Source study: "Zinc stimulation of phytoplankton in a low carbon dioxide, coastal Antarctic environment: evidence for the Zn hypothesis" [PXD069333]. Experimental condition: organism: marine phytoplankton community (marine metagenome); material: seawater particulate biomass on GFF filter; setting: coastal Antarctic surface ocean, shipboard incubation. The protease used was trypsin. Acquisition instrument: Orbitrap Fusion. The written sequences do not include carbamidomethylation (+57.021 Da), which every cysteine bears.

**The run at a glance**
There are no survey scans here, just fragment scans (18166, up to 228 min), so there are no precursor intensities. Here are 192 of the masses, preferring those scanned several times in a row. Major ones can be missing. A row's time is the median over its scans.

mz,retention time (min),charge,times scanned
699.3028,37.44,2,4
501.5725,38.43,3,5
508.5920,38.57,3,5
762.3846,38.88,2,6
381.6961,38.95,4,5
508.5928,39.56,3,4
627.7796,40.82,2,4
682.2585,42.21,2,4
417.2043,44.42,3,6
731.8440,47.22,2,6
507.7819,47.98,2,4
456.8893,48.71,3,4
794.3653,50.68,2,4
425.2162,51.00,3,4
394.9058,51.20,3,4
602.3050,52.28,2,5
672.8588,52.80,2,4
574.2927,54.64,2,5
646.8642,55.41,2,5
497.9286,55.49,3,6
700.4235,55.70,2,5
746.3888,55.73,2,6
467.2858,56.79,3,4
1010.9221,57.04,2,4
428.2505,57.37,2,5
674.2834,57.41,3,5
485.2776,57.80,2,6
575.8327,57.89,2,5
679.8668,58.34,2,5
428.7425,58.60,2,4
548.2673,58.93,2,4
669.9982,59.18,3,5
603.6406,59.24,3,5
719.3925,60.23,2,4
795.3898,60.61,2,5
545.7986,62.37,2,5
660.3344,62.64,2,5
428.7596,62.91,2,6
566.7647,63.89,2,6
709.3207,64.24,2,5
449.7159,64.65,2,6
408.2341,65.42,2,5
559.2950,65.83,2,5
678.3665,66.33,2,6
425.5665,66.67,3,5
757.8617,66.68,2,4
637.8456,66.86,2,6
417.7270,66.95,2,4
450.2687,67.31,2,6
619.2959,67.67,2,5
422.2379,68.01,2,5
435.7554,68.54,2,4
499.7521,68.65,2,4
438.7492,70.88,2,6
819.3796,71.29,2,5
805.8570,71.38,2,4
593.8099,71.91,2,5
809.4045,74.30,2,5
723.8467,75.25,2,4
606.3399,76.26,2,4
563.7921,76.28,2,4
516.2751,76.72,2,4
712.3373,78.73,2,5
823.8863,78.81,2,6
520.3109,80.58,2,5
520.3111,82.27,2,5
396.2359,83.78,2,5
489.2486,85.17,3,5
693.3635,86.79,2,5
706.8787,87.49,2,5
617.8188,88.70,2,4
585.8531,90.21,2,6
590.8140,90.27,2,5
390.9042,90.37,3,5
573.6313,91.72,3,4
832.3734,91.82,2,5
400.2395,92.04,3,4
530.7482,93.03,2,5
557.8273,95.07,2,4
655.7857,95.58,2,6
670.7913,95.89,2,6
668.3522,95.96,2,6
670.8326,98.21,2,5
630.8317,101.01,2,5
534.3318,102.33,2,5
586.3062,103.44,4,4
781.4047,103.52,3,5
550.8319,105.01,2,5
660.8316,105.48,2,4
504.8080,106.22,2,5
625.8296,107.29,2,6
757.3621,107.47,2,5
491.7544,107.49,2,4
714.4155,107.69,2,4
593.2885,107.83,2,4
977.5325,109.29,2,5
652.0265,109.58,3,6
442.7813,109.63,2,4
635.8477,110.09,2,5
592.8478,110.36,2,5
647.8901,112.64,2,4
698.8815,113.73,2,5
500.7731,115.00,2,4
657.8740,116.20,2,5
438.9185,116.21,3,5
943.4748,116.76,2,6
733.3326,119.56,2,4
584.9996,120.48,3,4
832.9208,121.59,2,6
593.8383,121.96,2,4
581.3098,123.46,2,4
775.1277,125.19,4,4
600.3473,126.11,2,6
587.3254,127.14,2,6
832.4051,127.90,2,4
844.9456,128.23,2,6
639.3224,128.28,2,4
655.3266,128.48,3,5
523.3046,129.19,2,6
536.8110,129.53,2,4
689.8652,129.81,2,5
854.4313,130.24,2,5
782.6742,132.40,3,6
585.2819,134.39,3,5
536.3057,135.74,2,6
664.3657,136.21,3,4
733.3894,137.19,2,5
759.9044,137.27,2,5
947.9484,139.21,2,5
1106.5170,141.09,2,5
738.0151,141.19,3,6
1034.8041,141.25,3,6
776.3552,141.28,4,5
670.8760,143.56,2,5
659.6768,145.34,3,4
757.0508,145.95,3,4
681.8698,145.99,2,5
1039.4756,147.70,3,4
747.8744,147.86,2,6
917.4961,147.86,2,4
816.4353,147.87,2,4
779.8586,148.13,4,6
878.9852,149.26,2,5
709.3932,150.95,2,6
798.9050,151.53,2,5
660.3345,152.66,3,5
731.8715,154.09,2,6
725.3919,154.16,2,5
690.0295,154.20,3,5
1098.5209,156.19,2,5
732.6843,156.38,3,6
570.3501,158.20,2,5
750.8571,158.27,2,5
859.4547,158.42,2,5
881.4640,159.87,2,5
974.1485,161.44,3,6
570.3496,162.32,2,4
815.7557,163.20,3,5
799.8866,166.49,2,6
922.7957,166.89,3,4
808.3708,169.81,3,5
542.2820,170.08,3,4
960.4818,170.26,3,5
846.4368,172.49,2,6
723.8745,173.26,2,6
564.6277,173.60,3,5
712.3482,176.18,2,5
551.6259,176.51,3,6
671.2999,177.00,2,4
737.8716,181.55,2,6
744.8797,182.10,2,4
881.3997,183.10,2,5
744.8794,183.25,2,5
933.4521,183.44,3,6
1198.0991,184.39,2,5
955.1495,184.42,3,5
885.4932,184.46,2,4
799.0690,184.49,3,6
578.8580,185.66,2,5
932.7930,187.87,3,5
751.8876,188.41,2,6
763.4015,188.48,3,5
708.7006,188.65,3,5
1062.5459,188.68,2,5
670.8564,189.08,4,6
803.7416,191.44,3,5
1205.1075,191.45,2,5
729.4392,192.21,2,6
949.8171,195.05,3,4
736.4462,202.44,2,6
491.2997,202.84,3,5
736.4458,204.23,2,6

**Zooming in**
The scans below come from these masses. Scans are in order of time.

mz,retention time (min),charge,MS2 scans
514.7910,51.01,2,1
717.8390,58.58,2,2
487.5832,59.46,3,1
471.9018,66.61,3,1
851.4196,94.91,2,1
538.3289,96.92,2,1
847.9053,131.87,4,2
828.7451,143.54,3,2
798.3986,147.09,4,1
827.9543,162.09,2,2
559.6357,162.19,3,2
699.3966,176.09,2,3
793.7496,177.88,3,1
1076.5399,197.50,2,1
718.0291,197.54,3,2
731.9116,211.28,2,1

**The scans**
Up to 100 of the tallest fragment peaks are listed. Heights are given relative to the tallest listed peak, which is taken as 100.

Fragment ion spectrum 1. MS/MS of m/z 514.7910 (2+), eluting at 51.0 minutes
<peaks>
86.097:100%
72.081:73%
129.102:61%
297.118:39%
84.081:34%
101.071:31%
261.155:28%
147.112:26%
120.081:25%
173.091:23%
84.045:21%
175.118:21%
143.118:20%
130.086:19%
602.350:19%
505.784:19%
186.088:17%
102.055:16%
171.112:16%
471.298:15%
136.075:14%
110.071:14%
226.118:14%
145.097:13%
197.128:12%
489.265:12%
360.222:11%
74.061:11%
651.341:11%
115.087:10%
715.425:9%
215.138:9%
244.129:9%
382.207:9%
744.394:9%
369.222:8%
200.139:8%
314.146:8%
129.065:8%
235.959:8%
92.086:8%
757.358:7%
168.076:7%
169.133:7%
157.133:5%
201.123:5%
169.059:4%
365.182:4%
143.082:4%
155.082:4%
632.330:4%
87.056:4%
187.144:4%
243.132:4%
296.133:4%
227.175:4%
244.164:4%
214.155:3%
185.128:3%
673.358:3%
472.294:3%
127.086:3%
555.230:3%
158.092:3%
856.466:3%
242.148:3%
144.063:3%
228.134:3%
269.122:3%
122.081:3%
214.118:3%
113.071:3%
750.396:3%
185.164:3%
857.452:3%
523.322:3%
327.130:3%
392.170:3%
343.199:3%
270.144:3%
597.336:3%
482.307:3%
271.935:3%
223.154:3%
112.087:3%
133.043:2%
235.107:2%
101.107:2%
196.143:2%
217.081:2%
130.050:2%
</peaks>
Likeliest peptide: QGQILEVNK
Est. probability: 99%
Explained peaks: V immonium 72.081 | E-H2O immonium 84.045 | K-NH3 immonium 84.081 | L/I immonium 86.097 | N immonium 87.056 | a(1) 101.071 | K immonium 101.107 | E immonium 102.055 | y(1)-H2O 129.102 | y(1)-NH3 130.086 | y(1) 147.112 | a(2) 158.092 | b(2)-H2O 168.076 | b(2)-NH3 169.059 | b(2) 186.088 | int(VN) 214.118 | int(QI-CO) 214.155 | int(LE-CO) 215.138 | int(IL) 227.175 | int(QI) 242.148 | int(LE) 243.132 | y(2)-NH3 244.129 | y(2) 261.155 | b(3)-H2O 296.133 | b(3)-NH3 297.118 | b(3) 314.146 | y(3)-NH3 343.199 | y(3) 360.222 | y(4) 489.265 | prec-H2O^2 505.784 | y(5) 602.350 | b(6)-H2O 651.341 | y(6) 715.425

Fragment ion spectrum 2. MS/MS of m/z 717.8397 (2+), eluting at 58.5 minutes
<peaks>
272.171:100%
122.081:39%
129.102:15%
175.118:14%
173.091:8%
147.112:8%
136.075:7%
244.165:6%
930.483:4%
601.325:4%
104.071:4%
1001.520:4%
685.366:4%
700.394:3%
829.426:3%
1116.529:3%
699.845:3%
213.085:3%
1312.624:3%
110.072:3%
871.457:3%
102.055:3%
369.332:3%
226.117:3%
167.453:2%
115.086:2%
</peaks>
Likeliest peptide: GSSSDATEVTIDPR
Est. probability: 99%
Explained peaks: E immonium 102.055 | int(AT) 173.091 | y(1) 175.118 | int(DP) 213.085 | y(2) 272.171 | y(5) 601.325 | y(6) 700.394 | y(7) 829.426 | y(8) 930.483 | y(9) 1001.520 | y(10) 1116.529

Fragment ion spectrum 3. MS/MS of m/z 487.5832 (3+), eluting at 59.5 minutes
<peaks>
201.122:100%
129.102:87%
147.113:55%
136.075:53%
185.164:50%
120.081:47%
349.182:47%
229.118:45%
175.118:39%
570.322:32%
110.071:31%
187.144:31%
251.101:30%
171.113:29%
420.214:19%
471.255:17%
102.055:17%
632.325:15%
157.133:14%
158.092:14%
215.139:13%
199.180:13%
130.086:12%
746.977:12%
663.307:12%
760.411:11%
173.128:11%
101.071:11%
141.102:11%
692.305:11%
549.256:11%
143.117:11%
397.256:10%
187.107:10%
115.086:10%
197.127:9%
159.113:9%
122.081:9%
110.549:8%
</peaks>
Likeliest peptide: KGGIDVIDNEASSR
Est. probability: 99%
Explained peaks: E immonium 102.055 | y(1)-NH3 158.092 | y(1) 175.118 | y(3) 349.182 | y(4) 420.214 | b(5) 471.255 | y(5) 549.256 | b(6) 570.322 | y(6) 663.307

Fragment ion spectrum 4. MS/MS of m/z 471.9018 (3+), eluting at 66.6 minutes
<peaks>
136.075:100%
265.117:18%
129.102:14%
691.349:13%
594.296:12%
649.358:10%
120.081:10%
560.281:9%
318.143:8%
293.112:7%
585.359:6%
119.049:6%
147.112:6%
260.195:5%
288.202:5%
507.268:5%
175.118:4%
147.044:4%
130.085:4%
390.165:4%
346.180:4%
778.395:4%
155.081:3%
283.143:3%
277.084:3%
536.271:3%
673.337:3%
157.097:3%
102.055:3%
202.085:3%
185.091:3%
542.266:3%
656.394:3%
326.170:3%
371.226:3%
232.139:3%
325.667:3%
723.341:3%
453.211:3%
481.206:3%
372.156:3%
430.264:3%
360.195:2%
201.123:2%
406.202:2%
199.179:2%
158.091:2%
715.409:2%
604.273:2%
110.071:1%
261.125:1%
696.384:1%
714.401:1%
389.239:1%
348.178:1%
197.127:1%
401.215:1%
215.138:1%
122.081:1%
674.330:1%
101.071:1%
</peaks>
Likeliest peptide: GGKPGYYPSFQGR
Est. probability: 99%
Explained peaks: Q immonium 101.071 | F immonium 120.081 | Y immonium 136.075 | int(PG) 155.081 | int(PS-CO) 157.097 | y(1)-NH3 158.091 | y(1) 175.118 | int(PS) 185.091 | y(2) 232.139 | int(PGY) 318.143 | y(6)^2 346.180 | y(3) 360.195 | int(PGYY) 481.206 | y(4) 507.268 | b(6)-H2O 542.266 | b(6) 560.281 | y(5) 594.296 | y(6)-H2O 673.337 | y(6)-NH3 674.330 | y(6) 691.349 | b(7) 723.341

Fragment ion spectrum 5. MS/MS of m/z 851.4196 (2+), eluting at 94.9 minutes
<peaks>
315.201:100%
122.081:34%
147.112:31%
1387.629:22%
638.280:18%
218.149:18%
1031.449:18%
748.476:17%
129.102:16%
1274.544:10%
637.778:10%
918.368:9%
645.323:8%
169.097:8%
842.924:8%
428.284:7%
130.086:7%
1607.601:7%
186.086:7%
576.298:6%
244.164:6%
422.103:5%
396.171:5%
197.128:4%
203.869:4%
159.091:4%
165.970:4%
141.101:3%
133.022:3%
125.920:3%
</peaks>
Likeliest peptide: ANIDHHDDIWGLPAK
Est. probability: 99%
Explained peaks: y(1)-H2O 129.102 | y(1)-NH3 130.086 | int(PA-CO) 141.101 | y(1) 147.112 | W immonium 159.091 | int(PA) 169.097 | b(2) 186.086 | y(2) 218.149 | y(3) 315.201 | y(4) 428.284 | y(10)^2 576.298 | b(11)^2 637.778 | b(8) 918.368 | b(9) 1031.449 | b(11) 1274.544 | b(12) 1387.629

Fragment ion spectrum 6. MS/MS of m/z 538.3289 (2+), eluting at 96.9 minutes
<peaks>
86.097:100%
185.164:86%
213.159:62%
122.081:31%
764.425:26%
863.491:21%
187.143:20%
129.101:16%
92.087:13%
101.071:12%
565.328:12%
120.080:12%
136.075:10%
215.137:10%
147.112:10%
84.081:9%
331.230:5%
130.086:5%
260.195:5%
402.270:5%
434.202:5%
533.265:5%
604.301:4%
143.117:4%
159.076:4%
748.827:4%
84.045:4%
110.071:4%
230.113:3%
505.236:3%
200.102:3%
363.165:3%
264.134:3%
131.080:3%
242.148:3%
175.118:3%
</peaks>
Likeliest peptide: VLVAQYAALK
Est. probability: 99%
Explained peaks: Q-NH3 immonium 84.045 | K-NH3 immonium 84.081 | L/I immonium 86.097 | Q immonium 101.071 | y(1)-H2O 129.101 | y(1)-NH3 130.086 | Y immonium 136.075 | y(1) 147.112 | a(2) 185.164 | int(AQ) 200.102 | b(2) 213.159 | y(2) 260.195 | y(3) 331.230 | int(AQY) 363.165 | y(4) 402.270 | int(AQYA) 434.202 | y(5) 565.328 | y(7) 764.425 | y(8) 863.491

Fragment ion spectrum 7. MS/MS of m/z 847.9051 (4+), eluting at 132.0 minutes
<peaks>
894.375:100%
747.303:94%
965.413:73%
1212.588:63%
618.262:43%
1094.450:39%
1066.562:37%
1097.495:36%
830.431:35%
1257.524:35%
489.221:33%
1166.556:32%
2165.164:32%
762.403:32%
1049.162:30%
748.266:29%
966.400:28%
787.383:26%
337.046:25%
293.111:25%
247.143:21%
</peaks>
Likeliest peptide: FVPQRPDIAADKPLGVNSPEYEAFEECGPR
Est. probability: 90%
Explained peaks: b(2) 247.143 | int(EY) 293.111 | y(4) 489.221 | y(5) 618.262 | y(6) 747.303 | y(7) 894.375 | y(8) 965.413 | b(20)^2 1066.562 | y(9) 1094.450 | y(10) 1257.524

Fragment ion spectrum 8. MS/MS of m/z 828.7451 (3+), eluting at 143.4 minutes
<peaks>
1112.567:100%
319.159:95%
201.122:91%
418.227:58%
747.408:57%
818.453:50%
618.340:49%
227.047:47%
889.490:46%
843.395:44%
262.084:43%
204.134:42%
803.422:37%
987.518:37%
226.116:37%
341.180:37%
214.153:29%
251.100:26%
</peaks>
Likeliest peptide: TCDSTTLTPDKFDLATVTVVDGK
Est. probability: 90%
Explained peaks: int(TV) 201.122 | y(2) 204.134 | b(2) 262.084 | y(3) 319.159 | int(PDK) 341.180 | y(4) 418.227 | y(6) 618.340 | y(8) 818.453 | y(9) 889.490

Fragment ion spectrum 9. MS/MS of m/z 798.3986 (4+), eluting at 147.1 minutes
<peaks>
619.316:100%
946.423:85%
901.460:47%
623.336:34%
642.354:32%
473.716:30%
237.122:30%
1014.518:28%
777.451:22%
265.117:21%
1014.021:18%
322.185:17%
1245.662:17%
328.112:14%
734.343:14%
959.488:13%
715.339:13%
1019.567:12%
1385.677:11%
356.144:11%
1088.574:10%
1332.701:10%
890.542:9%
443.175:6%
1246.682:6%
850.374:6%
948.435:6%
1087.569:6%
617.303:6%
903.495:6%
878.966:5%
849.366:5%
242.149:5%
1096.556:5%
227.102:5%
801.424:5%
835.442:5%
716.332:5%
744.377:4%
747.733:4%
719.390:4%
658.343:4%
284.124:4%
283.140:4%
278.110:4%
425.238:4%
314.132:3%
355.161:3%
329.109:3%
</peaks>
Likeliest peptide: AETALRPGYKPGQIGFDPAGFAPDDPAEFR
Est. probability: 90%
Explained peaks: int(QI) 242.149 | int(PGQ) 283.140 | b(3)-H2O 284.124 | y(2) 322.185 | int(PDD) 328.112 | b(4)-H2O 355.161 | y(8)^2 473.716 | y(5) 619.316 | b(6) 642.354 | y(6)-H2O 716.332 | y(6) 734.343 | y(7) 849.366 | b(17)^2 901.460 | y(8) 946.423 | b(9) 959.488 | b(20)^2 1014.021 | b(20)^2+i 1014.518

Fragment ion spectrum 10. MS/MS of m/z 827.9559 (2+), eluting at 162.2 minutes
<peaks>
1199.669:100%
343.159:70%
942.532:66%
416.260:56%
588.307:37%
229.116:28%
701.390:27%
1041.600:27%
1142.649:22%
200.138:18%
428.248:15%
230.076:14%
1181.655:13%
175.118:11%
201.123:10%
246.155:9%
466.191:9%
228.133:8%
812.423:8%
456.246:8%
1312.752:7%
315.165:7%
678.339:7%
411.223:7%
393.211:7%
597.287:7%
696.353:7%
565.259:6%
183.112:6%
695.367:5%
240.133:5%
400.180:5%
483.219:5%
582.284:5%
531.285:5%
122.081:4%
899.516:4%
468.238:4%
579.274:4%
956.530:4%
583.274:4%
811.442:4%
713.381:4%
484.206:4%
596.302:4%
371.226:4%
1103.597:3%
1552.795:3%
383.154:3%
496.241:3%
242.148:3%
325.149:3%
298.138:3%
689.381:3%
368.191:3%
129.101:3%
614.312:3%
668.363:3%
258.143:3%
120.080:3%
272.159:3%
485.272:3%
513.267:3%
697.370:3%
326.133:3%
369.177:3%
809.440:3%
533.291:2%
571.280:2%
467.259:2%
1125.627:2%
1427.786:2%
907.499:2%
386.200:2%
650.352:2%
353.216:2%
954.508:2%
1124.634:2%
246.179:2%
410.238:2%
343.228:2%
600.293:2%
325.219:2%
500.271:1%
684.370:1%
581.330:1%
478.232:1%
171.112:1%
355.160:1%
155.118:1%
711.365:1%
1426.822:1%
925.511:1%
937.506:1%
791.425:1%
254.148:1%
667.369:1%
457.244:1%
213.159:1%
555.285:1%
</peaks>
Likeliest peptide: IDNIGTVLQIGDGIAR
Est. probability: 99%
Explained peaks: int(IG) 171.112 | y(1) 175.118 | int(NI-CO) 200.138 | a(2) 201.123 | int(VL) 213.159 | int(NI) 228.133 | b(2) 229.116 | int(DN) 230.076 | int(GTV-H2O) 240.133 | int(LQ) 242.148 | y(2) 246.155 | int(IGT-H2O) 254.148 | int(GTV) 258.143 | int(IGT) 272.159 | a(3) 315.165 | b(3)-H2O 325.149 | b(3)-NH3 326.133 | b(3) 343.159 | int(IGTV) 371.226 | int(NIGT) 386.200 | int(DNIG) 400.180 | y(4) 416.260 | a(4) 428.248 | b(4) 456.246 | a(5) 485.272 | b(5)-NH3 496.241 | b(5) 513.267 | y(5) 531.285 | y(6)-NH3 571.280 | y(6) 588.307 | b(6)-H2O 596.302 | b(6)-NH3 597.287 | b(6) 614.312 | y(7)-NH3 684.370 | b(7)-H2O 695.367 | b(7)-NH3 696.353 | y(7) 701.390 | b(7) 713.381 | b(8)-NH3 809.440 | y(8)-H2O 811.442 | y(8)-NH3 812.423 | y(9)-NH3 925.511 | y(9) 942.532 | y(10) 1041.600 | b(11) 1124.634 | y(11)-NH3 1125.627 | y(11) 1142.649 | y(12)-H2O 1181.655 | y(12) 1199.669 | y(13) 1312.752

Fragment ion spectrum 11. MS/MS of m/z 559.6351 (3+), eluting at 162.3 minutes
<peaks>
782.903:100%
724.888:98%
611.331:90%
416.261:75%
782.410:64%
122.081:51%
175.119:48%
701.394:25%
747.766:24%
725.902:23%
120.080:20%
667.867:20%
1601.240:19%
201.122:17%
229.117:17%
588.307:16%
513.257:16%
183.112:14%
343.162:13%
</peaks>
Likeliest peptide: none found

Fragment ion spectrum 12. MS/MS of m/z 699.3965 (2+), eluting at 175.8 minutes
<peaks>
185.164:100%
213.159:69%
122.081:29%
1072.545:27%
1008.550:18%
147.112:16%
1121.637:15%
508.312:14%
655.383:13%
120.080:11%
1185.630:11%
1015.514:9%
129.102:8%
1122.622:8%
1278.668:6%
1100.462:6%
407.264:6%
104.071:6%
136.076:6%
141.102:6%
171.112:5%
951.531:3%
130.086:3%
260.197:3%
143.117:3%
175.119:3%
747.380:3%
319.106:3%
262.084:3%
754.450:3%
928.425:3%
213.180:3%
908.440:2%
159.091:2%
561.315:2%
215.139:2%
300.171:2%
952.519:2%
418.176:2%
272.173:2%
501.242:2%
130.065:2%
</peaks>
Likeliest peptide: IVIGGGM(+15.99)VFTFLK
Est. probability: 95%
Explained peaks: F immonium 120.080 | y(1)-H2O 129.102 | y(1)-NH3 130.086 | int(IG-CO) 143.117 | y(1) 147.112 | int(IG) 171.112 | a(2) 185.164 | b(2) 213.159 | y(2) 260.197 | int(GGM(+15.99)) 262.084 | int(GGGM(+15.99)) 319.106 | y(3) 407.264 | y(4) 508.312 | y(5) 655.383 | y(6) 754.450 | y(9)-CH4SO 951.531 | y(10)-CH4SO 1008.550 | y(10) 1072.545 | y(11)-CH4SO 1121.637 | y(11) 1185.630

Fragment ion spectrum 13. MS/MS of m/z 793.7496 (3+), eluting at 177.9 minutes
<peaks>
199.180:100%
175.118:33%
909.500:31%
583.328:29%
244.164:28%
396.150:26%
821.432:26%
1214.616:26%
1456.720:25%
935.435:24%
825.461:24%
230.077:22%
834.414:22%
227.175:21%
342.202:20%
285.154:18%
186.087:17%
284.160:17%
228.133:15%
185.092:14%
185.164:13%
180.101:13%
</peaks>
Likeliest peptide: LIDNPSVIAGGGAIEM(+15.99)ELSAHLR
Est. probability: 90%
Explained peaks: y(1) 175.118 | int(PS) 185.092 | int(AGG) 186.087 | a(2) 199.180 | b(2) 227.175 | int(DN) 230.077 | int(PSV) 284.160 | b(3) 342.202 | y(5) 583.328 | y(7) 825.461 | y(10) 1214.616 | y(14) 1456.720

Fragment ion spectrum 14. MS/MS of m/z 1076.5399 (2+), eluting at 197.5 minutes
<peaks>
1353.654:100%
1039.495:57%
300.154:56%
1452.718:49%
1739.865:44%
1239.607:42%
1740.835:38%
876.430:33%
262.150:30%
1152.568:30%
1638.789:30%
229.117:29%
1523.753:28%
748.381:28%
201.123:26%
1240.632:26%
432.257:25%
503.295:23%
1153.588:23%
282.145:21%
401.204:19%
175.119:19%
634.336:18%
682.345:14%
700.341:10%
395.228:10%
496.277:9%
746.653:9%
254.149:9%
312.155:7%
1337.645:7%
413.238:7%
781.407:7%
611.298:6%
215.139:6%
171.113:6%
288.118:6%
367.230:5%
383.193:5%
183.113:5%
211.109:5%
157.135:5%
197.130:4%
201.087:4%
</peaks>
Likeliest peptide: EVALTDAVNSLYQNMAGLSR
Est. probability: 99%
Explained peaks: int(VA) 171.113 | y(1) 175.119 | a(2) 201.123 | b(2)-H2O 211.109 | int(LT) 215.139 | b(2) 229.117 | y(2) 262.150 | b(3)-H2O 282.145 | int(TDA) 288.118 | b(3) 300.154 | b(4)-H2O 395.228 | int(ALTD) 401.204 | b(4) 413.238 | y(4) 432.257 | b(5)-H2O 496.277 | y(5) 503.295 | b(6)-H2O 611.298 | y(6) 634.336 | b(7)-H2O 682.345 | b(7) 700.341 | y(7) 748.381 | b(8)-H2O 781.407 | y(8) 876.430 | y(9) 1039.495 | y(10) 1152.568 | y(11) 1239.607 | y(12) 1353.654 | y(13) 1452.718 | y(14) 1523.753 | y(15) 1638.789 | y(16) 1739.865

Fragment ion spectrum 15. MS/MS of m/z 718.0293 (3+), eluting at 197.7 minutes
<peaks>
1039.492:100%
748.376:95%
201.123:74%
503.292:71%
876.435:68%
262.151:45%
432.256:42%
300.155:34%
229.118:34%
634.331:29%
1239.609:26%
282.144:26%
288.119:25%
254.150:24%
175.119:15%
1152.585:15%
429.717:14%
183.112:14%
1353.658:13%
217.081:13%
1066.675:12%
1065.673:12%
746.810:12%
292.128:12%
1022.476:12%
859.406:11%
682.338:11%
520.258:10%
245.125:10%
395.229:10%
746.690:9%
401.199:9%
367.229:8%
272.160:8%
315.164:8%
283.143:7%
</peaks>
Same neutral mass as scan 14, in a different charge state and at about the same time. Shared peaks include that scan's y(5), y(6), y(7), y(8), y(9), y(10), y(11) and y(12).
Likeliest peptide: EVALTDAVNSLYQNMAGLSR
Est. probability: 99%
Explained peaks: y(1) 175.119 | a(2) 201.123 | int(TD) 217.081 | b(2) 229.118 | y(2)-NH3 245.125 | y(2) 262.151 | a(3) 272.160 | b(3)-H2O 282.144 | int(TDA) 288.119 | int(YQ) 292.128 | b(3) 300.155 | int(NSL) 315.164 | b(4)-H2O 395.229 | int(ALTD) 401.199 | y(8)-H2O^2 429.717 | y(4) 432.256 | y(5) 503.292 | y(9)^2 520.258 | y(6) 634.331 | b(7)-H2O 682.338 | y(7) 748.376 | y(8)-NH3 859.406 | y(8) 876.435 | y(9)-NH3 1022.476 | y(9) 1039.492 | y(10) 1152.585 | y(11) 1239.609 | y(12) 1353.658

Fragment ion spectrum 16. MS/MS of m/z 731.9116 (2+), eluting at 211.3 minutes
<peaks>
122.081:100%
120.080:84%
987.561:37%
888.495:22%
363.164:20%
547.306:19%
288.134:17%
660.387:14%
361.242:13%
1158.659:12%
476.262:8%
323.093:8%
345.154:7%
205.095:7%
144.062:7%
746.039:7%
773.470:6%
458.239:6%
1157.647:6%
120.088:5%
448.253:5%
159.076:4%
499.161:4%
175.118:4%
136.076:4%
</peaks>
Likeliest peptide: GTFGIVDILADLTK
Est. probability: 90%
Runners-up: GTFGIVDILADITK (confidence 10%)
The sequence fits with Ile and with Leu.
Explained peaks for the first candidate: F immonium 120.080 | b(2) 159.076 | int(FG) 205.095 | b(3)-H2O 288.134 | b(4)-H2O 345.154 | y(3) 361.242 | b(4) 363.164 | b(5)-H2O 458.239 | y(4) 476.262 | y(5) 547.306 | y(6) 660.387 | y(7) 773.470 | y(8) 888.495

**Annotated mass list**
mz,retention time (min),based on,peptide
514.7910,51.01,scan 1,QGQILEVNK
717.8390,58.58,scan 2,GSSSDATEVTIDPR
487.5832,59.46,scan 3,KGGIDVIDNEASSR
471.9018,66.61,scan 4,GGKPGYYPSFQGR
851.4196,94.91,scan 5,ANIDHHDDIWGLPAK
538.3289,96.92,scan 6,VLVAQYAALK
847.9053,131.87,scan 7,FVPQRPDIAADKPLGVNSPEYEAFEECGPR
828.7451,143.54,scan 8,TCDSTTLTPDKFDLATVTVVDGK
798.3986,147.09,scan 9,AETALRPGYKPGQIGFDPAGFAPDDPAEFR
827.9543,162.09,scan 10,IDNIGTVLQIGDGIAR
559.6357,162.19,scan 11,unknown
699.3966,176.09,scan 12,IVIGGGM(+15.99)VFTFLK
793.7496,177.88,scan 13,LIDNPSVIAGGGAIEM(+15.99)ELSAHLR
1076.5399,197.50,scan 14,EVALTDAVNSLYQNMAGLSR
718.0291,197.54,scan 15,EVALTDAVNSLYQNMAGLSR
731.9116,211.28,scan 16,GTFGIVDILADLTK